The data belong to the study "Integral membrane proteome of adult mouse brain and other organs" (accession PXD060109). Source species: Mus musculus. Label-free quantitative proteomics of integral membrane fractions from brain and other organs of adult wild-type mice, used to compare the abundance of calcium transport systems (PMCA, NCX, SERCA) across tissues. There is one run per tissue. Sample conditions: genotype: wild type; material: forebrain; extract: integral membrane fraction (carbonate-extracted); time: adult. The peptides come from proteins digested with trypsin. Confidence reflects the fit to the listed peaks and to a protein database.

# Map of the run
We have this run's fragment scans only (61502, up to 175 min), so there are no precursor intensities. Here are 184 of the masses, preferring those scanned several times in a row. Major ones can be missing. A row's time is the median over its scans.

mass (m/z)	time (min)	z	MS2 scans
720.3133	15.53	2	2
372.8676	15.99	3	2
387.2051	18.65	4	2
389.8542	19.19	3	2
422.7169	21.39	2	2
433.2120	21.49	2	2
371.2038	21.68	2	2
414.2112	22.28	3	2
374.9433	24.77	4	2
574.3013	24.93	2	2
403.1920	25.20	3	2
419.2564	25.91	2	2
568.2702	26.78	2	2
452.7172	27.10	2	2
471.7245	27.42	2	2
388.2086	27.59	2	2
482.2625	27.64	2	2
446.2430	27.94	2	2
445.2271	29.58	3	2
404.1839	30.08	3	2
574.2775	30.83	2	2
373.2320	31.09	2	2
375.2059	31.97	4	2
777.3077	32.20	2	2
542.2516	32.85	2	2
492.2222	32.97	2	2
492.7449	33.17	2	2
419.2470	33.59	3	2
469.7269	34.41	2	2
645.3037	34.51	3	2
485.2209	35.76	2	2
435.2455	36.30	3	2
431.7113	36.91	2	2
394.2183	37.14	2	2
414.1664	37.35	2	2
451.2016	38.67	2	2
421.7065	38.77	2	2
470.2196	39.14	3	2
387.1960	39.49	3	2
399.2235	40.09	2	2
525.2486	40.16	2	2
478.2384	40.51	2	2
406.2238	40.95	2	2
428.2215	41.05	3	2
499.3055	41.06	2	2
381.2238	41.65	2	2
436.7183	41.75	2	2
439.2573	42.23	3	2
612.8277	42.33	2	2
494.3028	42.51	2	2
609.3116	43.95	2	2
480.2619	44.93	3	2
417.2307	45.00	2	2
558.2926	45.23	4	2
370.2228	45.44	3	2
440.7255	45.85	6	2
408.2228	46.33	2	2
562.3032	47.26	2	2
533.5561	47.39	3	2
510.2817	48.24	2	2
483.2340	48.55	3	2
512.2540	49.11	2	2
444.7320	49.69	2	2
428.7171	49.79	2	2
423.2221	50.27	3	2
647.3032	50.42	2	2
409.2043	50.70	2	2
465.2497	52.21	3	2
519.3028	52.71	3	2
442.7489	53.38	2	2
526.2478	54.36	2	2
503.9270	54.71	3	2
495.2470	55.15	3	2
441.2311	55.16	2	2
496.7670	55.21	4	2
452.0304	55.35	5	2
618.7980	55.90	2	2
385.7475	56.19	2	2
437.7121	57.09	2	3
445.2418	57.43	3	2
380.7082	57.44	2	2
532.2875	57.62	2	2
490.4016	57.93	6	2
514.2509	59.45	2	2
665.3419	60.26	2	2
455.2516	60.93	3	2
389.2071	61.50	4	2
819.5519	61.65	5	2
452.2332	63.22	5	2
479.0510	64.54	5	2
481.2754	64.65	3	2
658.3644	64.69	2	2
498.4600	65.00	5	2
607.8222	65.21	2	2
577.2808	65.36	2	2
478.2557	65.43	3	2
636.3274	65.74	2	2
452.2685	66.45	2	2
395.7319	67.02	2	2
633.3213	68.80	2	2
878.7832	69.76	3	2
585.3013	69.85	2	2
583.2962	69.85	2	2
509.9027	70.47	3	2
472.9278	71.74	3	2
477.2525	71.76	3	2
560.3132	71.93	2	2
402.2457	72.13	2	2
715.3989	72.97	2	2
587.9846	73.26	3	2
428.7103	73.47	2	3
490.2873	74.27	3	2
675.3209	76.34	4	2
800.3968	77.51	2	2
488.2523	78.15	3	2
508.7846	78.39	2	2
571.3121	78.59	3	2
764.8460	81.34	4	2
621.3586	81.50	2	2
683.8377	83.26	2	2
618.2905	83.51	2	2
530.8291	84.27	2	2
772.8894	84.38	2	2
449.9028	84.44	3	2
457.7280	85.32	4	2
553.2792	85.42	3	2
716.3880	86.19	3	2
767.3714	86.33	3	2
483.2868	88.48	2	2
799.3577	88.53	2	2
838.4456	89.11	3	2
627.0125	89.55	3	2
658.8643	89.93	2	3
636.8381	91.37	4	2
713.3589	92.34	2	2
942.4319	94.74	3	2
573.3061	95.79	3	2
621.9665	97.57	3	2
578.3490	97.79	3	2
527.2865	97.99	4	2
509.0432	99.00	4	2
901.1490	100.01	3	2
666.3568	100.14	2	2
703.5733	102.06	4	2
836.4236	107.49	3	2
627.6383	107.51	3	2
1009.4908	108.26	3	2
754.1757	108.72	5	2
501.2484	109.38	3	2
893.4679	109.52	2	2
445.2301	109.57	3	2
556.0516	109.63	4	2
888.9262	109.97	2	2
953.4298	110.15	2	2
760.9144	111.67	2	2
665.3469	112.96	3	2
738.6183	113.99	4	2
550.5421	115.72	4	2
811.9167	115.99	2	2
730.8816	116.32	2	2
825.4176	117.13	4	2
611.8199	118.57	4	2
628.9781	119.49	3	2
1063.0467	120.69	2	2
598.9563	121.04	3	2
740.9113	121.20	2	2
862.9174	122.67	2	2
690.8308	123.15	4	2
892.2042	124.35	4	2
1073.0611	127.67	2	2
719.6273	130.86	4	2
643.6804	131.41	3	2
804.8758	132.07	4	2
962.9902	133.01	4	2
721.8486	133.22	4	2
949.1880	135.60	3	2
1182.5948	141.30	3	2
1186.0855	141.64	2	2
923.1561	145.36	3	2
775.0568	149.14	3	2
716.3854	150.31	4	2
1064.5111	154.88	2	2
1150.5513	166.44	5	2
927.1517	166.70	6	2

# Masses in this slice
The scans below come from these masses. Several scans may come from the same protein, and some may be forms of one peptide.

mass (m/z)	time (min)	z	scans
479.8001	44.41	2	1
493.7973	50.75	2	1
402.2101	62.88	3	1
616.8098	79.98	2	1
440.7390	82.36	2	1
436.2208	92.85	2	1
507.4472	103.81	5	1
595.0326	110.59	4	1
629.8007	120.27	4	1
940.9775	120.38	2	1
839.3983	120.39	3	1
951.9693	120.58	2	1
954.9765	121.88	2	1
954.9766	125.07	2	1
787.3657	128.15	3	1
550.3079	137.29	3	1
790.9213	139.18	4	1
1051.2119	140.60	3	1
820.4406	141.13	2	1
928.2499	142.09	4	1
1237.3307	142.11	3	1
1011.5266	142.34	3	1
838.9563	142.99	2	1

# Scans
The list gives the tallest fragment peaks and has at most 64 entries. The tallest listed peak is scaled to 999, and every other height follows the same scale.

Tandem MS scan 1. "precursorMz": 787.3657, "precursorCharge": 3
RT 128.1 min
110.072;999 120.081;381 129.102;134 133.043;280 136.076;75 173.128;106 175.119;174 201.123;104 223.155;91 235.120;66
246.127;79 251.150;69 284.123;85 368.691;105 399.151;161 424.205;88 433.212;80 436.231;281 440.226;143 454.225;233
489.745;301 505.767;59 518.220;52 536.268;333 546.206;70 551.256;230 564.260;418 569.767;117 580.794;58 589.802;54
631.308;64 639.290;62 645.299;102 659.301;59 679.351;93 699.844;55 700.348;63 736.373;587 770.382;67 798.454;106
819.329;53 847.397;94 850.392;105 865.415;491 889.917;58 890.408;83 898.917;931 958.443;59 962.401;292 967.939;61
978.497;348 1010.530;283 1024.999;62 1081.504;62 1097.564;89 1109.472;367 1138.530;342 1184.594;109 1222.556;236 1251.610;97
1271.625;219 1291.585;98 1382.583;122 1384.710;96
Top candidate: C[Pyro-carbamidomethyl]GILHPGEDFLC[Carbamidomethyl]LEGKDFNR
Est. probability: 0.70
Source protein: Plasma membrane calcium-transporting ATPase 1 (Atp2b1, G5E829), if the peptide is right
Interpreted peaks: 110.072: H immonium | 120.081: F immonium | 133.043: C(cam) immonium | 175.119: y1 | 223.155: internal LH-CO | 235.120: internal HP | 251.150: internal LH | 284.123: internal PGE | 368.691: y6²⁺ | 399.151: internal PGED | 424.205: y7-H2O²⁺ | 433.212: y7²⁺ | 436.231: y3 | 536.268: a5 | 551.256: y4 | 564.260: b5 | 569.767: y9²⁺ | 659.301: internal PGEDFL | 679.351: y5 | 699.844: y11²⁺ | 700.348: y11²⁺ isotope | 736.373: y6 | 847.397: y7-H2O | 850.392: y14²⁺ | 865.415: y7 | 889.917: y15-H2O²⁺ | 890.408: y15-NH3²⁺ | 898.917: y15²⁺ | 958.443: y16-H2O²⁺ | 962.401: b9 | 978.497: y8 | 1109.472: b10 | 1138.530: y9 | 1222.556: b11 | 1251.610: y10 | 1382.583: b12

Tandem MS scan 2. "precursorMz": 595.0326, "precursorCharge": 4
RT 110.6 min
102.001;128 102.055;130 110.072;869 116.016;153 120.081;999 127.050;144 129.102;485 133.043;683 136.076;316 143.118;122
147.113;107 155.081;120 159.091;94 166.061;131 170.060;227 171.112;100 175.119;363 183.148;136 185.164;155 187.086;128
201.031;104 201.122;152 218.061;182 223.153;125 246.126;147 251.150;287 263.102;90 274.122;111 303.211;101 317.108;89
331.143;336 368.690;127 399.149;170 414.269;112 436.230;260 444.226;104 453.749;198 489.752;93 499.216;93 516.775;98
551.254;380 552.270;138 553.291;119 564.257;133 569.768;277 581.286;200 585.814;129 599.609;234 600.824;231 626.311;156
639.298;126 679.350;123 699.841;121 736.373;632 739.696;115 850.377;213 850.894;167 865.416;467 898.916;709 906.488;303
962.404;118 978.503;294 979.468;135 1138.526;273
Top candidate: C[Carbamidomethyl]GILHPGEDFLC[Carbamidomethyl]LEGKDFNR
Est. probability: 0.99
Source protein: Plasma membrane calcium-transporting ATPase 1 (Atp2b1, G5E829)
Interpreted peaks: 102.055: E immonium | 110.072: H immonium | 120.081: F immonium | 133.043: a1 | 143.118: internal GI-CO | 155.081: internal PG | 171.112: internal GI | 175.119: y1 | 218.061: b2 | 223.153: internal LH-CO | 246.126: y6³⁺ | 251.150: internal LH | 263.102: internal DF | 274.122: internal LC[Carbamidomethyl] | 331.143: b3 | 368.690: y6²⁺ | 399.149: internal PGED | 436.230: y3 | 444.226: b4 | 489.752: y8²⁺ | 551.254: y4 | 553.291: a5 | 569.768: y9²⁺ | 581.286: b5 | 599.609: y15³⁺ | 626.311: y10²⁺ | 679.350: y5 | 699.841: y11²⁺ | 736.373: y6 | 739.696: y19³⁺ | 865.416: y7 | 898.916: y15²⁺ | 978.503: y8 | 1138.526: y9

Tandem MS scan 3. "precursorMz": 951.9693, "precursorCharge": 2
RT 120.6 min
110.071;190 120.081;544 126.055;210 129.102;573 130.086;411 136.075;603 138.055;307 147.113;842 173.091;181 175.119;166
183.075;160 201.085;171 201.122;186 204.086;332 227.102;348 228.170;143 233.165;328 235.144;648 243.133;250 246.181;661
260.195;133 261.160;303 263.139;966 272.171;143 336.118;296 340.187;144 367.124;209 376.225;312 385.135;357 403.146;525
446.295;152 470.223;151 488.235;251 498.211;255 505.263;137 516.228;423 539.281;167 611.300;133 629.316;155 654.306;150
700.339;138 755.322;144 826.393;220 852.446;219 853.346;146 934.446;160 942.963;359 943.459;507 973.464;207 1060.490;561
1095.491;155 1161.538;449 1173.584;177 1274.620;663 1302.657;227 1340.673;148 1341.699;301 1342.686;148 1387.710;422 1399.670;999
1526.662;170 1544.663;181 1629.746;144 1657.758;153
Top candidate: EASDIILTDDNFTSIVK + a sodium ion in place of a proton (+21.982 Da) (site open)
Est. probability: 0.90
Source protein: Plasma membrane calcium-transporting ATPase 1 (Atp2b1, G5E829) (or a close relative)
Interpreted peaks: 120.081: F immonium | 129.102: y1-H2O | 130.086: y1-NH3 | 147.113: y1 | 173.091: a2 | 183.075: b2-H2O | 201.085: b2 | 201.122: internal SI | 228.170: y2-H2O | 246.181: y2 | 385.135: b4-H2O | 403.146: b4 | 446.295: y4 | 488.235: a5 | 498.211: b5-H2O | 516.228: b5 | 611.300: b6-H2O | 629.316: b6 | 942.963: prec-H2O²⁺ | 943.459: prec-NH3²⁺ | 1060.490: y9 | 1095.491: b10 | 1161.538: y10 | 1274.620: y11 | 1387.710: y12 | 1526.662: b14-H2O | 1544.663: b14 | 1657.758: b15

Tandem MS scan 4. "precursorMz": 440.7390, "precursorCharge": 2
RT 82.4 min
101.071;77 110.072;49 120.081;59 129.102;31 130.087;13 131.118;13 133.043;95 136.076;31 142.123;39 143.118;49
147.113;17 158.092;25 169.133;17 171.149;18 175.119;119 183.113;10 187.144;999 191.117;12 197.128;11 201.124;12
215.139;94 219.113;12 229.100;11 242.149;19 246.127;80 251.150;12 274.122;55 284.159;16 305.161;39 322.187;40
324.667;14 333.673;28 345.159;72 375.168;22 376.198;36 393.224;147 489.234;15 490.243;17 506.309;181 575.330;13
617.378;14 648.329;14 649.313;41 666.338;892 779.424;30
Top candidate: TIC[Carbamidomethyl]LAFR
Est. probability: 0.99
Source protein: Plasma membrane calcium-transporting ATPase 1 (Atp2b1, G5E829)
Interpreted peaks: 120.081: F immonium | 133.043: C(cam) immonium | 158.092: y1-NH3 | 175.119: y1 | 187.144: a2 | 191.117: internal AF-CO | 197.128: b2-H2O | 215.139: b2 | 219.113: internal AF | 246.127: internal IC[Carbamidomethyl]-CO | 274.122: internal IC[Carbamidomethyl] | 305.161: y2-NH3 | 322.187: y2 | 333.673: y5²⁺ | 345.159: internal C[Carbamidomethyl]LA | 375.168: b3 | 376.198: y3-NH3 | 393.224: y3 | 506.309: y4 | 649.313: y5-NH3 | 666.338: y5 | 779.424: y6

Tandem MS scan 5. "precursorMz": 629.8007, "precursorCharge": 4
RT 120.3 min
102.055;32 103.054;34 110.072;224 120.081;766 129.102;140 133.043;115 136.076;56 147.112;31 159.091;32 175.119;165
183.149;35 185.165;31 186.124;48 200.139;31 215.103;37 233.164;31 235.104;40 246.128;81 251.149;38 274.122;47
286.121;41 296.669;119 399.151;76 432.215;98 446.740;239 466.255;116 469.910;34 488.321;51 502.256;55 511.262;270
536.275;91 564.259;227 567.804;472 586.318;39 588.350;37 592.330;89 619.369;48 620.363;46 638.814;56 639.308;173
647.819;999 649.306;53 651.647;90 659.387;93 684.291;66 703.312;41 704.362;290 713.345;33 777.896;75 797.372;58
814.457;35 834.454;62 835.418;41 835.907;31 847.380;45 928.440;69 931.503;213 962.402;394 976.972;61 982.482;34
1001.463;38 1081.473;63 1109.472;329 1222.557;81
Top candidate: C[Pyro-carbamidomethyl]GILHPGEDFLC[Carbamidomethyl]LEGKDFNRR
Est. probability: 0.50
Source protein: Plasma membrane calcium-transporting ATPase 1 (Atp2b1, G5E829), if the peptide is right
Interpreted peaks: 102.055: E immonium | 110.072: H immonium | 120.081: F immonium | 133.043: C(cam) immonium | 175.119: y1 | 186.124: internal GK | 246.128: internal LC[Carbamidomethyl]-CO | 251.149: internal LH | 274.122: internal LC[Carbamidomethyl] | 286.121: a3 | 296.669: y4²⁺ | 399.151: internal PGED | 432.215: y10³⁺ | 446.740: y7²⁺ | 469.910: y11³⁺ | 502.256: y8-H2O²⁺ | 511.262: y8²⁺ | 564.259: b5 | 567.804: y9²⁺ | 592.330: y4 | 638.814: y10-H2O²⁺ | 639.308: y10-NH3²⁺ | 647.819: y10²⁺ | 651.647: y16³⁺ | 704.362: y11²⁺ | 777.896: y12²⁺ | 847.380: b8 | 928.440: y15²⁺ | 962.402: b9 | 976.972: y16²⁺ | 1081.473: a10 | 1109.472: b10 | 1222.557: b11

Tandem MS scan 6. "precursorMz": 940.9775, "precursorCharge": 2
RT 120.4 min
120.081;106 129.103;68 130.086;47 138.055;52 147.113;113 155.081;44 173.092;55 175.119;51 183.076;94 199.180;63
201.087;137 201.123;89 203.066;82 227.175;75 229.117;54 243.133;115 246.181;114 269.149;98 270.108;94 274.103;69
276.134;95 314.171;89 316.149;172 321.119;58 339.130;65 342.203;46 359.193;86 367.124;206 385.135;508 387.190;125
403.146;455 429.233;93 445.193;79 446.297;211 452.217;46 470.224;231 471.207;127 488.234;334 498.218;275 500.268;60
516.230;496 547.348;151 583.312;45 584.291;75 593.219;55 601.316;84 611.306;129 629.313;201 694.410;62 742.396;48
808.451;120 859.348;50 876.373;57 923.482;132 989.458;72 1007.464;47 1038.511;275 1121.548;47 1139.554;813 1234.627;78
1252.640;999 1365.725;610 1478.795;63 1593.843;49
Against scan 3, the neutral mass is about 21.98 Da lighter. Shared peaks include that scan's b2, b4, b5, b6, y1, y2 and y4. Shifted by that mass: scan 3's y9 to 1038.511, y10 to 1139.554, y11 to 1252.640, y12 to 1365.725.
Top candidate: EASDIILTDDNFTSIVK
Est. probability: 0.99
Source protein: Plasma membrane calcium-transporting ATPase 1 (Atp2b1, G5E829) (or a close relative)
Interpreted peaks: 120.081: F immonium | 129.103: y1-H2O | 130.086: y1-NH3 | 147.113: y1 | 173.092: a2 | 183.076: b2-H2O | 199.180: internal II-CO | 201.087: b2 | 201.123: internal SI | 203.066: internal SD | 227.175: internal II | 229.117: internal DI | 246.181: y2 | 270.108: b3-H2O | 274.103: internal ASD | 316.149: internal SDI | 342.203: internal DII | 385.135: b4-H2O | 387.190: internal ASDI | 403.146: b4 | 429.233: internal SDII | 445.193: internal LTDD | 446.297: y4 | 488.234: a5 | 498.218: b5-H2O | 516.230: b5 | 547.348: y5 | 601.316: a6 | 611.306: b6-H2O | 629.313: b6 | 694.410: y6 | 742.396: b7 | 808.451: y7 | 923.482: y8 | 1038.511: y9 | 1121.548: y10-H2O | 1139.554: y10 | 1234.627: y11-H2O | 1252.640: y11 | 1365.725: y12 | 1478.795: y13 | 1593.843: y14

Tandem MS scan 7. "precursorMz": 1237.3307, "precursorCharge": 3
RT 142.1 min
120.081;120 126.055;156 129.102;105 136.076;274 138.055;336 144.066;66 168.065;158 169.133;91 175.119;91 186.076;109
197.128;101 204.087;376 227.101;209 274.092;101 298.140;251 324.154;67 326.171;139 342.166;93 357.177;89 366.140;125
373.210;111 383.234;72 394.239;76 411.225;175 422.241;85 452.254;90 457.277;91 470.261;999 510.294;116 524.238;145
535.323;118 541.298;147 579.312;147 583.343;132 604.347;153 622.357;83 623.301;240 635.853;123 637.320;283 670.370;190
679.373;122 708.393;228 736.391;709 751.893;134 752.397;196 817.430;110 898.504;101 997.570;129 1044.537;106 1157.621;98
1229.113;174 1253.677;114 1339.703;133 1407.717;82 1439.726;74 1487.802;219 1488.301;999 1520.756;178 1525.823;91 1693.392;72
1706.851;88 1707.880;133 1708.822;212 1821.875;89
Top candidate: VPEPEAIPPNILSYLVTGISVNC[Carbamidomethyl]AYTSKILPPEK
Est. probability: 0.90
Source protein: Plasma membrane calcium-transporting ATPase 1 (Atp2b1, G5E829)
Interpreted peaks: 129.102: y1-H2O | 136.076: Y immonium | 169.133: a2 | 197.128: b2 | 298.140: internal PEA | 324.154: internal PEP | 326.171: b3 | 373.210: y3 | 411.225: internal PEAI | 422.241: internal IPPN | 452.254: y4-H2O | 470.261: y4 | 524.238: internal PEPEA | 535.323: internal PPNIL | 583.343: y5 | 622.357: internal PPNILS | 623.301: b6 | 637.320: internal PEPEAI | 708.393: a7 | 736.391: b7 | 751.893: y13-H2O²⁺ | 752.397: y13-H2O²⁺ isotope | 1044.537: b10 | 1157.621: b11 | 1253.677: b12-NH3 | 1487.802: y27²⁺ | 1520.756: y13

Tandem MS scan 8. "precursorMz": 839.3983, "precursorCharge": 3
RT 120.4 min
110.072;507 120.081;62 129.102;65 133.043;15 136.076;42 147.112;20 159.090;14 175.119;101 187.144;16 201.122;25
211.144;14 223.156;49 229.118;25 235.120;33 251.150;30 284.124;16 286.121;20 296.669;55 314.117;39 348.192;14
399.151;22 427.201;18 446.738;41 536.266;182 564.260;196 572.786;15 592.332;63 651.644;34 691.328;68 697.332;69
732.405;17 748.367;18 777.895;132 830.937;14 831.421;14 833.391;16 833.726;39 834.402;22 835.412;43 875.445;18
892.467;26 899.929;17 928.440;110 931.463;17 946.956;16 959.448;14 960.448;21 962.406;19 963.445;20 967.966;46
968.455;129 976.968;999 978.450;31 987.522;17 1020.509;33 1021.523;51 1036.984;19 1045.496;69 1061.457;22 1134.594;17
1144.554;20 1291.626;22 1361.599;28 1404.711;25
Top candidate: C[Pyro-carbamidomethyl]GILHPGEDFLC[Carbamidomethyl]LEGKDFNRR
Est. probability: 0.70
Source protein: Plasma membrane calcium-transporting ATPase 1 (Atp2b1, G5E829), if the peptide is right
Interpreted peaks: 110.072: H immonium | 120.081: F immonium | 133.043: C(cam) immonium | 175.119: y1 | 223.156: internal LH-CO | 235.120: internal HP | 251.150: internal LH | 284.124: internal PGE | 286.121: a3 | 296.669: y4²⁺ | 314.117: b3 | 399.151: internal PGED | 427.201: b4 | 446.738: y7²⁺ | 536.266: a5 | 564.260: b5 | 592.332: y4 | 777.895: y12²⁺ | 833.391: prec-H2O³⁺ | 833.726: prec-NH3³⁺ | 835.412: y13²⁺ | 875.445: y7-NH3 | 892.467: y7 | 899.929: y14²⁺ | 928.440: y15²⁺ | 962.406: b9 | 967.966: y16-H2O²⁺ | 968.455: y16-NH3²⁺ | 976.968: y16²⁺ | 1021.523: y8 | 1036.984: y17-NH3²⁺ | 1045.496: y17²⁺ | 1134.594: y9

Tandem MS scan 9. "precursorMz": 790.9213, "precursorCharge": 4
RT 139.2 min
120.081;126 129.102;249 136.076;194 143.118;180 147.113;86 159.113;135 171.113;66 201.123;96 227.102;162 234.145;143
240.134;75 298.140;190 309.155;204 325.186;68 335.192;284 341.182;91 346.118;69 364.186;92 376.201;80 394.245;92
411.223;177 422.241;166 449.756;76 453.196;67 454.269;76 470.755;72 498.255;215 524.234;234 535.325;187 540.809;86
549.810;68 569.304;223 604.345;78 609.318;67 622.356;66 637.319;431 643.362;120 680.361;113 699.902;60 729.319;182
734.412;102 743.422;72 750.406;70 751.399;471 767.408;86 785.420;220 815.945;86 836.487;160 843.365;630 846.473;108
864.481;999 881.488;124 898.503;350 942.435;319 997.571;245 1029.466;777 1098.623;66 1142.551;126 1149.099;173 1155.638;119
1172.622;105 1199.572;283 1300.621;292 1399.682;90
Top candidate: KVPEPEAIPPNILSYLVTGISVNC[Carbamidomethyl]AYTSK
Est. probability: 0.99
Source protein: Plasma membrane calcium-transporting ATPase 1 (Atp2b1, G5E829)
Interpreted peaks: 129.102: y1-H2O | 136.076: Y immonium | 143.118: internal GI-CO | 147.113: y1 | 171.113: internal GI | 201.123: internal LS | 227.102: internal PE | 234.145: y2 | 298.140: internal PEA | 309.155: internal PPN | 325.186: internal PNI | 335.192: y3 | 346.118: internal NC[Carbamidomethyl]A | 364.186: internal LSY | 376.201: b7²⁺ | 411.223: internal PEAI | 422.241: internal IPPN | 453.196: internal PEPE | 454.269: b4 | 498.255: y4 | 524.234: internal PEPEA | 535.325: internal PPNIL | 622.356: internal PPNILS | 637.319: internal PEPEAI | 643.362: b12²⁺ | 680.361: b6 | 699.902: b13²⁺ | 729.319: y6 | 734.412: b14-H2O²⁺ | 743.422: b14²⁺ | 751.399: b7 | 815.945: b15-H2O²⁺ | 836.487: a8 | 843.365: y7 | 846.473: b8-H2O | 864.481: b8 | 881.488: b16²⁺ | 942.435: y8 | 1029.466: y9 | 1142.551: y10 | 1149.099: y21²⁺ | 1172.622: b11 | 1199.572: y11 | 1300.621: y12 | 1399.682: y13

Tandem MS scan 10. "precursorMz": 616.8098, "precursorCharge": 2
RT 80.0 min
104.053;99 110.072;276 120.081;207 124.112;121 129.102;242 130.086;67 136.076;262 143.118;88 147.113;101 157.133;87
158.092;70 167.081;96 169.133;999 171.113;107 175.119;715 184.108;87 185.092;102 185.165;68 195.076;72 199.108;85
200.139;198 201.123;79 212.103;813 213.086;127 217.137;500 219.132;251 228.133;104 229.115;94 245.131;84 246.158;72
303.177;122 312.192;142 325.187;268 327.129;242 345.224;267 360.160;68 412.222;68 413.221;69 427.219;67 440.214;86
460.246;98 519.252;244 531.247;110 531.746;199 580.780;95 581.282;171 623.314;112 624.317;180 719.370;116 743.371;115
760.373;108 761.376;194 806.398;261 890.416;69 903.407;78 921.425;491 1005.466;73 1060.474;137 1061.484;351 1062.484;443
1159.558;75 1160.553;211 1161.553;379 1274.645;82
Top candidate: [Formyl]-GIIDSTVSEQR
Est. probability: 0.85
Source protein: Plasma membrane calcium-transporting ATPase 1 (Atp2b1, G5E829)
Interpreted peaks: 158.092: y1-NH3 | 171.113: a2 | 175.119: y1 | 199.108: b2 | 303.177: y2 | 312.192: b3 | 427.219: b4 | 519.252: y4 | 719.370: y6 | 806.398: y7 | 921.425: y8

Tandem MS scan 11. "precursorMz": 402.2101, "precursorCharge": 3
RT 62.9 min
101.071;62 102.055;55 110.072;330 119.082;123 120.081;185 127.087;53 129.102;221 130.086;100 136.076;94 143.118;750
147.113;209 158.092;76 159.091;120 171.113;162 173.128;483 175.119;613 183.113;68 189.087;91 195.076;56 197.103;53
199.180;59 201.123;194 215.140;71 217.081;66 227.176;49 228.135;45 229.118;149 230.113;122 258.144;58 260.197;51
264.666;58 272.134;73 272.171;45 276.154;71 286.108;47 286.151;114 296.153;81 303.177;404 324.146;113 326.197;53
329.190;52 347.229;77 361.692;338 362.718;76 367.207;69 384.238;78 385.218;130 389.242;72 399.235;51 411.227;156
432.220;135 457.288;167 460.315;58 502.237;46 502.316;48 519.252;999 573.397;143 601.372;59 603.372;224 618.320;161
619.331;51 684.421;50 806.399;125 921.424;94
Against scan 10, this peptide measures about 28.00 Da lighter. Shared peaks include that scan's y1, y2, y4, y7 and y8. Moved by the same mass: scan 10's b2 to 171.113.
Top candidate: GIIDSTVSEQR
Est. probability: 0.99
Source protein: Plasma membrane calcium-transporting ATPase 1 (Atp2b1, G5E829)
Interpreted peaks: 101.071: Q immonium | 102.055: E immonium | 143.118: a2 | 158.092: y1-NH3 | 171.113: b2 | 175.119: y1 | 286.151: y2-NH3 | 303.177: y2 | 432.220: y3 | 519.252: y4 | 618.320: y5 | 806.399: y7 | 921.424: y8

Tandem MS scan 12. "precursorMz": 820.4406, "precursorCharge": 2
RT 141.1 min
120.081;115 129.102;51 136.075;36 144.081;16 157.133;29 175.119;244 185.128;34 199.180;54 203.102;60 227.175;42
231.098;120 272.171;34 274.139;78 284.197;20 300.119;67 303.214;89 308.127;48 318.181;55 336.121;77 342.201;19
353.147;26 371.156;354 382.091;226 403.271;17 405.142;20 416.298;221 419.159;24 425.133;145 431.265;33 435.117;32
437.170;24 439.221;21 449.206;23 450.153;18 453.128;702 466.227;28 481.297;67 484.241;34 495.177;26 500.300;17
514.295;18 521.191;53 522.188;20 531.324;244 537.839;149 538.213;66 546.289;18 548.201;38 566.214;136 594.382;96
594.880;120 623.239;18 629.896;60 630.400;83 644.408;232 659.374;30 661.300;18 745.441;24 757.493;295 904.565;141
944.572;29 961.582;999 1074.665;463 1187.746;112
Top candidate: TEC[Trioxidation]ALLGFLLDLKR
Est. probability: 0.90
Source protein: Plasma membrane calcium-transporting ATPase 1 (Atp2b1, G5E829)
Interpreted peaks: 120.081: F immonium | 157.133: internal AL-CO | 175.119: y1 | 185.128: internal AL | 199.180: internal LL-CO | 203.102: a2 | 227.175: internal LL | 231.098: b2 | 284.197: internal LLG | 303.214: y2 | 318.181: internal LGF | 336.121: internal C[Trioxidation]AL | 342.201: internal LLD | 382.091: b3 | 416.298: y3 | 425.133: a4 | 431.265: internal LLGF | 435.117: b4-H2O | 449.206: internal C[Trioxidation]ALL | 453.128: b4 | 481.297: y8²⁺ | 514.295: y4-NH3 | 531.324: y4 | 537.839: y9²⁺ | 548.201: b5-H2O | 566.214: b5 | 594.382: y10²⁺ | 594.880: y10²⁺ isotope | 629.896: y11²⁺ | 630.400: y11²⁺ isotope | 644.408: y5 | 757.493: y6 | 904.565: y7 | 961.582: y8 | 1074.665: y9 | 1187.746: y10

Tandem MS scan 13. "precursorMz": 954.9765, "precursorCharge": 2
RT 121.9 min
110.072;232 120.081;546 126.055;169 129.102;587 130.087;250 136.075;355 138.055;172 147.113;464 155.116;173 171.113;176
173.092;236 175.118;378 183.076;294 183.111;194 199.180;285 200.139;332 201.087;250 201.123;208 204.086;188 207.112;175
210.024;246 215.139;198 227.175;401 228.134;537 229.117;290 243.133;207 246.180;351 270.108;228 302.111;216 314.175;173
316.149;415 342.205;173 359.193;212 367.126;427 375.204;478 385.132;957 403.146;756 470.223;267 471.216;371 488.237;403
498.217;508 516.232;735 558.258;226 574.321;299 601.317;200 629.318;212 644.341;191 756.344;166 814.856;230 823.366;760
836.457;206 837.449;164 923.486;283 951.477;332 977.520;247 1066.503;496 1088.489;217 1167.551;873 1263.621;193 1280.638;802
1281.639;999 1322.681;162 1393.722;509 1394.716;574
Against scan 6, this peptide measures about 28.00 Da heavier. Recurring here: scan 6's b2, b4, b5, b6, y1 and y2. Moved by the same mass: that scan's y7 to 836.457, y8 to 951.477, y9 to 1066.503, y10 to 1167.551, y11 to 1280.638.
Top candidate: EASDIILTDDNFTS[Formyl]IVK
Est. probability: 0.55
Next best: EASDIILTDDNFT[Formyl]SIVK, probability 0.35
The peaks do not settle the modification site.
Source protein: Plasma membrane calcium-transporting ATPase 1 (Atp2b1, G5E829) (or a close relative)
Interpreted peaks, assuming the first: 120.081: F immonium | 129.102: y1-H2O | 130.087: y1-NH3 | 147.113: y1 | 173.092: a2 | 183.076: b2-H2O | 199.180: internal II-CO | 201.087: b2 | 201.123: internal DI-CO | 215.139: internal LT | 227.175: internal II | 229.117: internal DI | 246.180: y2 | 270.108: b3-H2O | 316.149: internal SDI | 342.205: internal DII | 385.132: b4-H2O | 403.146: b4 | 488.237: a5 | 498.217: b5-H2O | 516.232: b5 | 601.317: a6 | 629.318: b6 | 836.457: y7 | 951.477: y8 | 1066.503: y9 | 1167.551: y10 | 1263.621: y11-NH3 | 1280.638: y11 | 1281.639: y11 isotope | 1393.722: y12 | 1394.716: y12 isotope

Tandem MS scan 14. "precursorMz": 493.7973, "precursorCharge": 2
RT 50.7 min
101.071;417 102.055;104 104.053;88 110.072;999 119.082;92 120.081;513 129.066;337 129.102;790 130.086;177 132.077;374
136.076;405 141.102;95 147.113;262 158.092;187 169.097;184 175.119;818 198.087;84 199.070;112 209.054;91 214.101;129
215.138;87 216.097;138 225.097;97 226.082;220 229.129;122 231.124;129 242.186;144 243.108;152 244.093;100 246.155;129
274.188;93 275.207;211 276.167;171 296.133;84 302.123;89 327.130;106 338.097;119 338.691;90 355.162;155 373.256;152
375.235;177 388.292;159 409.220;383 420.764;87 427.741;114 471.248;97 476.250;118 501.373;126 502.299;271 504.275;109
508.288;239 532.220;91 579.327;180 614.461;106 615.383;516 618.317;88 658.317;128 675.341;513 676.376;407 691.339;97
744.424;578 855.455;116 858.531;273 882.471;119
Top candidate: GAS[Formyl]EIILKK
Est. probability: 0.45
Next best: GAS[Formyl]EILLKK, probability 0.45
I/L variants: identical fragment masses.
Source protein: Plasma membrane calcium-transporting ATPase 1 (Atp2b1, G5E829)
Interpreted peaks, assuming the first: 101.071: a2 | 102.055: E immonium | 129.066: b2 | 129.102: y1-H2O | 130.086: y1-NH3 | 147.113: y1 | 216.097: a3 | 226.082: b3-H2O | 244.093: b3 | 275.207: y2 | 388.292: y3 | 420.764: y7-H2O²⁺ | 501.373: y4 | 614.461: y5 | 858.531: y7

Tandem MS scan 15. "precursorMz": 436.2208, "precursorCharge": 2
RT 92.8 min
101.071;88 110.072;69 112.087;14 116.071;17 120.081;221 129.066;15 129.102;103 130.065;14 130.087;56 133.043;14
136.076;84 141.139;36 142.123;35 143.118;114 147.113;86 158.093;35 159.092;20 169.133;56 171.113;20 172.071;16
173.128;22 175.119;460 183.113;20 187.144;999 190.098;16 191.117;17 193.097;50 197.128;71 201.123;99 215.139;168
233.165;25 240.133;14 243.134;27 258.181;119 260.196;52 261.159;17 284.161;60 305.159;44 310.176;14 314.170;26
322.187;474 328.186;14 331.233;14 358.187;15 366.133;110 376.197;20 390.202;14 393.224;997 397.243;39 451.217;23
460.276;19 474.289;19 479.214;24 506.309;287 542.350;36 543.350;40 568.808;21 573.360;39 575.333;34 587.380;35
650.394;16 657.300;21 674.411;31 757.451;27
Compared with scan 4, this peptide measures about 9.04 Da lighter. Shared peaks include scan 4's b2, y1, y2, y3 and y4. Shifted by that mass: scan 4's b3 to 366.133, y5 to 657.300.
Top candidate: TIC[Trioxidation]LAFR
Est. probability: 0.90
Source protein: Plasma membrane calcium-transporting ATPase 1 (Atp2b1, G5E829)
Interpreted peaks: 112.087: R-NH3 immonium | 120.081: F immonium | 158.093: y1-NH3 | 175.119: y1 | 187.144: a2 | 197.128: b2-H2O | 215.139: b2 | 305.159: y2-NH3 | 322.187: y2 | 366.133: b3 | 376.197: y3-NH3 | 393.224: y3 | 479.214: b4 | 506.309: y4 | 657.300: y5

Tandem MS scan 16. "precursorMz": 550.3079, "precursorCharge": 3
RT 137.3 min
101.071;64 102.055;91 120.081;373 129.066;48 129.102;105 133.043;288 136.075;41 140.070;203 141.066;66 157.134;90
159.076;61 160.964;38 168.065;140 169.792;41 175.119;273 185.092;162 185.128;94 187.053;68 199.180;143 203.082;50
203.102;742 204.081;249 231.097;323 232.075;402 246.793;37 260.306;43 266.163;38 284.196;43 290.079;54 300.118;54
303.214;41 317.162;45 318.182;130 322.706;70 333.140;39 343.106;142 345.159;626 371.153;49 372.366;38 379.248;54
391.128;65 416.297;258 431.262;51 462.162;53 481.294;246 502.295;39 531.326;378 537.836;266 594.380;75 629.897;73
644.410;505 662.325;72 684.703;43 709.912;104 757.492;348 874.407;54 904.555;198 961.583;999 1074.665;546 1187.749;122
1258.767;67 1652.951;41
Compared with scan 12, this peptide measures about 9.04 Da heavier. Recurring here: scan 12's y7, y8, y8²⁺, y9, y9²⁺, y10, y10²⁺ and y11²⁺. Shifted by that mass: scan 12's b3 to 391.128, b4 to 462.162.
Top candidate: TEC[Carbamidomethyl]ALLGFLLDLKR
Est. probability: 0.99
Source protein: Plasma membrane calcium-transporting ATPase 1 (Atp2b1, G5E829)
Interpreted peaks: 102.055: E immonium | 120.081: F immonium | 133.043: C(cam) immonium | 157.134: internal AL-CO | 175.119: y1 | 185.128: internal AL | 203.102: a2 | 204.081: internal C[Carbamidomethyl]A-CO | 231.097: b2 | 232.075: internal C[Carbamidomethyl]A | 266.163: y4²⁺ | 284.196: internal LLG | 290.079: internal EC[Carbamidomethyl] | 303.214: y2 | 318.182: internal LGF | 322.706: y5²⁺ | 345.159: internal C[Carbamidomethyl]AL | 379.248: y6²⁺ | 391.128: b3 | 416.297: y3 | 431.262: internal LLGF | 462.162: b4 | 481.294: y8²⁺ | 531.326: y4 | 537.836: y9²⁺ | 594.380: y10²⁺ | 629.897: y11²⁺ | 644.410: y5 | 709.912: y12²⁺ | 757.492: y6 | 874.407: b8-H2O | 904.555: y7 | 961.583: y8 | 1074.665: y9 | 1187.749: y10

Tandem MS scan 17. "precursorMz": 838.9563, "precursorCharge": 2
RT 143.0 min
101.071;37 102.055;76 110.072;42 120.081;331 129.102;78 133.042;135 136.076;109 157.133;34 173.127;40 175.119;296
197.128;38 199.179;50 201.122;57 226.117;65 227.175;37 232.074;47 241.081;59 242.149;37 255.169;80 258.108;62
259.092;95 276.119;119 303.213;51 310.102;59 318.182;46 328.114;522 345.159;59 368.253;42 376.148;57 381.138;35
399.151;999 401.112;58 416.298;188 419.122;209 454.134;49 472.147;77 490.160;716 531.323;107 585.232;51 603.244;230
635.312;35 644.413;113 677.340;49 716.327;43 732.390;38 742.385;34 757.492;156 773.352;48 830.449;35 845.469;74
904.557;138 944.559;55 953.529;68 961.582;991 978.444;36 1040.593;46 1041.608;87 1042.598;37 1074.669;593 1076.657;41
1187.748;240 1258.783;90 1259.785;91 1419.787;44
Against scan 16, the neutral mass is about 28.00 Da heavier. Shared peaks include that scan's y3, y4, y5, y6, y7, y8, y9 and y10. Shifted by that mass: that scan's b2 to 259.092, b3 to 419.122, b4 to 490.160.
Top candidate: [Formyl]-TEC[Carbamidomethyl]ALLGFLLDLKR
Est. probability: 0.85
Source protein: Plasma membrane calcium-transporting ATPase 1 (Atp2b1, G5E829)
Interpreted peaks: 102.055: a1 | 120.081: F immonium | 133.042: C(cam) immonium | 175.119: y1 | 199.179: internal LL-CO | 227.175: internal LL | 232.074: internal C[Carbamidomethyl]A | 241.081: b2-H2O | 259.092: b2 | 303.213: y2 | 318.182: internal LGF | 345.159: internal C[Carbamidomethyl]AL | 401.112: b3-H2O | 416.298: y3 | 419.122: b3 | 472.147: b4-H2O | 490.160: b4 | 531.323: y4 | 585.232: b5-H2O | 603.244: b5 | 644.413: y5 | 716.327: b6 | 757.492: y6 | 773.352: b7 | 830.449: prec-NH3²⁺ | 904.557: y7 | 944.559: y8-NH3 | 961.582: y8 | 1074.669: y9 | 1187.748: y10 | 1258.783: y11 | 1259.785: y11 isotope

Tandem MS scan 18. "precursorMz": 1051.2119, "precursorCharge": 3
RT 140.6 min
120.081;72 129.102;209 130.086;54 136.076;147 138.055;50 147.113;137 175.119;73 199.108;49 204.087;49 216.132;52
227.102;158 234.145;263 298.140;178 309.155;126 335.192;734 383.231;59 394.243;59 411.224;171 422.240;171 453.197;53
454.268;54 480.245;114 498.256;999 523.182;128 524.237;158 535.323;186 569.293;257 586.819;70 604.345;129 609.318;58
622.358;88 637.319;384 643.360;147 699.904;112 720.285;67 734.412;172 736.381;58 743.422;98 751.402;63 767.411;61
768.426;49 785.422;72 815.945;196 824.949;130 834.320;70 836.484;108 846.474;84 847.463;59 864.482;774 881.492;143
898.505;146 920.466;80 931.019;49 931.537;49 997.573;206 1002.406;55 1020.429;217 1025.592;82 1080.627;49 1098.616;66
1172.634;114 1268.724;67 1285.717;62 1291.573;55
Compared with scan 9, this peptide measures about 9.04 Da lighter. The peaks in common include that scan's b12²⁺, b13²⁺, b14²⁺, b16²⁺, y1, y2, y3 and y4. Moved by the same mass: scan 9's y6 to 720.285, y7 to 834.320, y9 to 1020.429, y12 to 1291.573.
Top candidate: KVPEPEAIPPNILSYLVTGISVNC[Trioxidation]AYTSK
Est. probability: 0.90
Source protein: Plasma membrane calcium-transporting ATPase 1 (Atp2b1, G5E829)
Interpreted peaks: 129.102: y1-H2O | 130.086: y1-NH3 | 136.076: Y immonium | 147.113: y1 | 199.108: internal PE-CO | 216.132: y2-H2O | 227.102: internal PE | 234.145: y2 | 298.140: internal PEA | 309.155: internal PPN | 335.192: y3 | 411.224: internal PEAI | 422.240: internal IPPN | 453.197: internal PEPE | 454.268: b4 | 480.245: y4-H2O | 498.256: y4 | 524.237: internal PEPEA | 535.323: internal PPNIL | 569.293: y5 | 586.819: b11²⁺ | 622.358: internal PPNILS | 637.319: internal PEPEAI | 643.360: b12²⁺ | 699.904: b13²⁺ | 720.285: y6 | 734.412: b14-H2O²⁺ | 743.422: b14²⁺ | 751.402: b7 | 815.945: b15-H2O²⁺ | 824.949: b15²⁺ | 834.320: y7 | 836.484: a8 | 846.474: b8-H2O | 847.463: b8-NH3 | 864.482: b8 | 881.492: b16²⁺ | 931.019: b17²⁺ | 1020.429: y9 | 1172.634: b11 | 1285.717: b12 | 1291.573: y12

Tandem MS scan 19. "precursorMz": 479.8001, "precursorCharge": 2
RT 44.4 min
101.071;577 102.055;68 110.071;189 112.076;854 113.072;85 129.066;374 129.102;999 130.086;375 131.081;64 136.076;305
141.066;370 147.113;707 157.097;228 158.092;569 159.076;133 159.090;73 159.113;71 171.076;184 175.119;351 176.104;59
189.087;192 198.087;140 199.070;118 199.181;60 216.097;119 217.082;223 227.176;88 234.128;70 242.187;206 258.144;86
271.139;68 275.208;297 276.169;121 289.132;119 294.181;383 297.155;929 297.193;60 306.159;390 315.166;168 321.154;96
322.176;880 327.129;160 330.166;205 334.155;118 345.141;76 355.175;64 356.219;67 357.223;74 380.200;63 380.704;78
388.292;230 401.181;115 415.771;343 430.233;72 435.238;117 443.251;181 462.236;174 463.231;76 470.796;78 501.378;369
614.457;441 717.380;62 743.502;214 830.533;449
Top candidate: GASEIILKK
Est. probability: 0.50
Next best: GASEILLKK, probability 0.50
I/L variants: identical fragment masses.
Source protein: Plasma membrane calcium-transporting ATPase 1 (Atp2b1, G5E829)
Interpreted peaks, assuming the first: 101.071: a2 | 102.055: E immonium | 129.066: b2 | 129.102: y1-H2O | 130.086: y1-NH3 | 147.113: y1 | 198.087: b3-H2O | 216.097: b3 | 275.208: y2 | 327.129: b4-H2O | 330.166: internal SEI | 345.141: b4 | 356.219: internal EII | 388.292: y3 | 415.771: y7²⁺ | 443.251: internal SEII | 470.796: prec-H2O²⁺ | 501.378: y4 | 614.457: y5 | 743.502: y6 | 830.533: y7

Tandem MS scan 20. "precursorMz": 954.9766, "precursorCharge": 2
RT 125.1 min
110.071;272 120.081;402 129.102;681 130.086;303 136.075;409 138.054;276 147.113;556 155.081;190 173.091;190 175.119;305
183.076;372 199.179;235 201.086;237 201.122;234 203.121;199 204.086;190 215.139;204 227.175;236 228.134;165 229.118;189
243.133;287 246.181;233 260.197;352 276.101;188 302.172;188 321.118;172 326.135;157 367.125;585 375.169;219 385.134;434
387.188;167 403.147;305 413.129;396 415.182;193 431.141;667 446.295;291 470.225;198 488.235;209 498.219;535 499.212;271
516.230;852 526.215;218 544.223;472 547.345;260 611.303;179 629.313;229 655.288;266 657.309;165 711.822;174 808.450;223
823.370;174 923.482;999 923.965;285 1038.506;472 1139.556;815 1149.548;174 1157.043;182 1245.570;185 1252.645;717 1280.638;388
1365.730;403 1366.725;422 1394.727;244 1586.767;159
Compared with scan 6, the neutral mass is about 28.00 Da heavier. Shared peaks include scan 6's y4, y5, y7, y8, y9, y10, y11 and y12. Shifted by that mass: that scan's b4 to 431.141, b5 to 544.223, b6 to 657.309.
Top candidate: EAS[Formyl]DIILTDDNFTSIVK
Est. probability: 0.80
Source protein: Plasma membrane calcium-transporting ATPase 1 (Atp2b1, G5E829) (or a close relative), if the peptide is right
Interpreted peaks: 120.081: F immonium | 129.102: y1-H2O | 130.086: y1-NH3 | 147.113: y1 | 173.091: a2 | 183.076: b2-H2O | 199.179: internal II-CO | 201.086: b2 | 201.122: internal SI | 215.139: internal LT | 227.175: internal II | 229.118: internal DI | 246.181: y2 | 302.172: internal TSI | 403.147: a4 | 413.129: b4-H2O | 415.182: internal AS[Formyl]DI | 431.141: b4 | 446.295: y4 | 516.230: a5 | 526.215: b5-H2O | 544.223: b5 | 547.345: y5 | 629.313: a6 | 657.309: b6 | 808.450: y7 | 923.482: y8 | 1038.506: y9 | 1139.556: y10 | 1252.645: y11 | 1365.730: y12 | 1366.725: y12 isotope

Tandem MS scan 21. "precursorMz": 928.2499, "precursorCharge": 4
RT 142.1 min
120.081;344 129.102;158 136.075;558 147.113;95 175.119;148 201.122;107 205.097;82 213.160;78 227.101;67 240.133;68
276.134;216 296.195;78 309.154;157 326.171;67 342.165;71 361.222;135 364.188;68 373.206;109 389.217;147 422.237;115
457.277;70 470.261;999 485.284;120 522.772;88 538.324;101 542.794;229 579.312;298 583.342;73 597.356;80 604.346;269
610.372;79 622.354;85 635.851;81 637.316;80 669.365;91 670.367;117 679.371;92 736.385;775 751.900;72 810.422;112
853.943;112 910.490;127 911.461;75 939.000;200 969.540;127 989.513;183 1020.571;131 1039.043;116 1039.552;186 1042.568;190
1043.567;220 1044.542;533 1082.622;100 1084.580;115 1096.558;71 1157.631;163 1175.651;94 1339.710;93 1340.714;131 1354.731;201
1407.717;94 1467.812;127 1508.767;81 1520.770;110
The same neutral mass as scan 7, in a different charge state and at about the same time. The peaks in common include scan 7's b3, b7, b10, b11, y3, y4 and y5.
Top candidate: VPEPEAIPPNILSYLVTGISVNC[Carbamidomethyl]AYTSKILPPEK
Est. probability: 0.90
Source protein: Plasma membrane calcium-transporting ATPase 1 (Atp2b1, G5E829)
Interpreted peaks: 129.102: y1-H2O | 136.075: Y immonium | 147.113: y1 | 201.122: internal LS | 213.160: internal LV | 227.101: internal PE | 309.154: internal PPN | 326.171: b3 | 364.188: internal LSY | 373.206: y3 | 422.237: internal IPPN | 470.261: y4 | 583.342: y5 | 622.354: internal PPNILS | 637.316: internal PEPEAI | 736.385: b7 | 751.900: y13-H2O²⁺ | 810.422: y14²⁺ | 853.943: y15²⁺ | 910.490: y16²⁺ | 939.000: y17²⁺ | 989.513: y18²⁺ | 1039.043: y19²⁺ | 1039.552: y19²⁺ isotope | 1044.542: b10 | 1157.631: b11 | 1175.651: y10 | 1339.710: b13-H2O | 1340.714: b13-NH3 | 1520.770: b14

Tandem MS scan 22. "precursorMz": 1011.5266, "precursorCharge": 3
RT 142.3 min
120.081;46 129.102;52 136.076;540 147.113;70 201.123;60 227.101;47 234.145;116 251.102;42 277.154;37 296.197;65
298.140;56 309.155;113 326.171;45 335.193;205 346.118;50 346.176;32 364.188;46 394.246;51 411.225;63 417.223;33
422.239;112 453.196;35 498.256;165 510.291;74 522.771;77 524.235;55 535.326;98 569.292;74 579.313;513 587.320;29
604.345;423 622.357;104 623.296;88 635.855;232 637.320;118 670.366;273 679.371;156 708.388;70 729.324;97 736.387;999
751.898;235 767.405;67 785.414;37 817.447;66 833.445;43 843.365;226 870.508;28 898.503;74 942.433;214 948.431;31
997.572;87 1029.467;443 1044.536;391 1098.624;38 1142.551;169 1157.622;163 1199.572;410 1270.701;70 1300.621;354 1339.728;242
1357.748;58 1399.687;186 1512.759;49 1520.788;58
Compared with scan 9, the neutral mass is about 128.10 Da lighter. Shared peaks include scan 9's y6, y7, y8, y9, y10, y11, y12 and y13. Moved by the same mass: scan 9's b4 to 326.171 (b3 here), b8 to 736.387 (b7 here), b11 to 1044.536 (b10 here).
Top candidate: VPEPEAIPPNILSYLVTGISVNC[Carbamidomethyl]AYTSK
Est. probability: 0.90
Next best: PVEPEAIPPNILSYLVTGISVNC[Carbamidomethyl]AYTSK, probability 0.05
These differ by one swap of neighbours.
Source protein: Plasma membrane calcium-transporting ATPase 1 (Atp2b1, G5E829)
Interpreted peaks, assuming the first: 129.102: y1-H2O | 136.076: Y immonium | 147.113: y1 | 201.123: internal LS | 227.101: internal PE | 234.145: y2 | 251.102: internal SY | 277.154: internal YL | 298.140: internal PEA | 309.155: internal PPN | 326.171: b3 | 335.193: y3 | 346.118: internal NC[Carbamidomethyl]A | 346.176: internal LSY-H2O | 364.188: internal LSY | 411.225: internal PEAI | 422.239: internal IPPN | 453.196: internal PEPE | 498.256: y4 | 524.235: internal PEPEA | 535.326: internal PPNIL | 569.292: y5 | 622.357: internal PPNILS | 637.320: internal PEPEAI | 708.388: a7 | 729.324: y6 | 736.387: b7 | 833.445: b8 | 843.365: y7 | 942.433: y8 | 1029.467: y9 | 1044.536: b10 | 1142.551: y10 | 1157.622: b11 | 1199.572: y11 | 1270.701: b12 | 1300.621: y12 | 1339.728: b13-H2O | 1357.748: b13 | 1399.687: y13 | 1512.759: y14 | 1520.788: b14

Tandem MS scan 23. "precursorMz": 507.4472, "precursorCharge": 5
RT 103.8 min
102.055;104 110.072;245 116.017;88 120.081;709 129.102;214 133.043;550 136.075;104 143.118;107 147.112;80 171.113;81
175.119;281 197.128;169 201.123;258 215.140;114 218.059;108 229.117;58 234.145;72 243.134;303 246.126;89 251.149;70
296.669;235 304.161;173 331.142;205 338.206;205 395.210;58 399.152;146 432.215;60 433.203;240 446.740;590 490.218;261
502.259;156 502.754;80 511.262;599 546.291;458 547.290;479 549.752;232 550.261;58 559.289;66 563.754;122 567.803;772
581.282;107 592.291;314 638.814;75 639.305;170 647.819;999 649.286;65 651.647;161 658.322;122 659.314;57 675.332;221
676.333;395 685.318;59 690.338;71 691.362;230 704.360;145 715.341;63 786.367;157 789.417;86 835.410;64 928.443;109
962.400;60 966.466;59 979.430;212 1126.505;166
Compared with scan 2, this peptide measures about 156.10 Da heavier. Shared peaks include scan 2's b2, b3, b5 and y1. Moved by the same mass, divided by the ion's charge: that scan's y6²⁺ to 446.740 (y7²⁺ here), y8²⁺ to 567.803 (y9²⁺ here), y9²⁺ to 647.819 (y10²⁺ here), y10²⁺ to 704.360 (y11²⁺ here), y15³⁺ to 651.647 (y16³⁺ here).
Top candidate: C[Carbamidomethyl]GILHPGEDFLC[Carbamidomethyl]LEGKDFNRR
Est. probability: 0.99
Source protein: Plasma membrane calcium-transporting ATPase 1 (Atp2b1, G5E829)
Interpreted peaks: 102.055: E immonium | 110.072: H immonium | 120.081: F immonium | 133.043: a1 | 143.118: internal GI-CO | 171.113: internal GI | 175.119: y1 | 215.140: internal LE-CO | 218.059: b2 | 243.134: internal LE | 251.149: internal LH | 296.669: y4²⁺ | 331.142: b3 | 399.152: internal PGED | 432.215: y10³⁺ | 446.740: y7²⁺ | 490.218: b9²⁺ | 502.259: y8-H2O²⁺ | 502.754: y8-NH3²⁺ | 511.262: y8²⁺ | 559.289: y9-NH3²⁺ | 563.754: b10²⁺ | 567.803: y9²⁺ | 581.282: b5 | 638.814: y10-H2O²⁺ | 639.305: y10-NH3²⁺ | 647.819: y10²⁺ | 651.647: y16³⁺ | 704.360: y11²⁺ | 835.410: y13²⁺ | 928.443: y15²⁺ | 979.430: b9 | 1126.505: b10

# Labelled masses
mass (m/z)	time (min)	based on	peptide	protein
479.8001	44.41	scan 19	GASEIILKK (I or L uncertain)	Atp2b1
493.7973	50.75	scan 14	GAS[Formyl]EIILKK (I or L uncertain)	Atp2b1
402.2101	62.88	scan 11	GIIDSTVSEQR	Atp2b1
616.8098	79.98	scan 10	[Formyl]-GIIDSTVSEQR	Atp2b1
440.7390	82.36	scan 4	TIC[Carbamidomethyl]LAFR	Atp2b1
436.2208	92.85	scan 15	TIC[Trioxidation]LAFR	Atp2b1
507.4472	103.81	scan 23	C[Carbamidomethyl]GILHPGEDFLC[Carbamidomethyl]LEGKDFNRR	Atp2b1
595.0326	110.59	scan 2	C[Carbamidomethyl]GILHPGEDFLC[Carbamidomethyl]LEGKDFNR	Atp2b1
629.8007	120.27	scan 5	C[Pyro-carbamidomethyl]GILHPGEDFLC[Carbamidomethyl]LEGKDFNRR (only a guess)	Atp2b1, if the peptide is right
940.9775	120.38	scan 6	EASDIILTDDNFTSIVK	Atp2b1 (or a close relative)
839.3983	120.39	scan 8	C[Pyro-carbamidomethyl]GILHPGEDFLC[Carbamidomethyl]LEGKDFNRR (uncertain)	Atp2b1, if the peptide is right
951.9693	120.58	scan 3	EASDIILTDDNFTSIVK with a sodium ion in place of a proton (+21.982 Da) (unlocalised)	Atp2b1 (or a close relative)
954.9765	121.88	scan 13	EASDIILTDDNFTS[Formyl]IVK (site uncertain)	Atp2b1 (or a close relative)
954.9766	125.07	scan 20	EAS[Formyl]DIILTDDNFTSIVK (uncertain)	Atp2b1 (or a close relative), if the peptide is right
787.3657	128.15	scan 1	C[Pyro-carbamidomethyl]GILHPGEDFLC[Carbamidomethyl]LEGKDFNR (uncertain)	Atp2b1, if the peptide is right
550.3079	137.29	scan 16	TEC[Carbamidomethyl]ALLGFLLDLKR	Atp2b1
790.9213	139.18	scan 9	KVPEPEAIPPNILSYLVTGISVNC[Carbamidomethyl]AYTSK	Atp2b1
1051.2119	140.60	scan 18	KVPEPEAIPPNILSYLVTGISVNC[Trioxidation]AYTSK	Atp2b1
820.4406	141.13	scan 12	TEC[Trioxidation]ALLGFLLDLKR	Atp2b1
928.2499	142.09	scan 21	VPEPEAIPPNILSYLVTGISVNC[Carbamidomethyl]AYTSKILPPEK	Atp2b1
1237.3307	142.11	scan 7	VPEPEAIPPNILSYLVTGISVNC[Carbamidomethyl]AYTSKILPPEK	Atp2b1
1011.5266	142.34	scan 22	VPEPEAIPPNILSYLVTGISVNC[Carbamidomethyl]AYTSK	Atp2b1
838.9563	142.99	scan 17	[Formyl]-TEC[Carbamidomethyl]ALLGFLLDLKR	Atp2b1

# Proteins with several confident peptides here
- Scans 2, 3, 4, 6, 7, 9, 10, 11, 12, 13, 14, 15, 16, 17, 18, 19, 21, 22 and 23: 10 peptides of Plasma membrane calcium-transporting ATPase 1 (Atp2b1, G5E829). These scans cover residues 499-533, 545-558, 602-610, 647-653, 722-742, 779-789 and 824-840 of its 1220 residues. 1 of the peptides could also come from a close relative. Scans 1, 5, 8 and 20 may belong here too.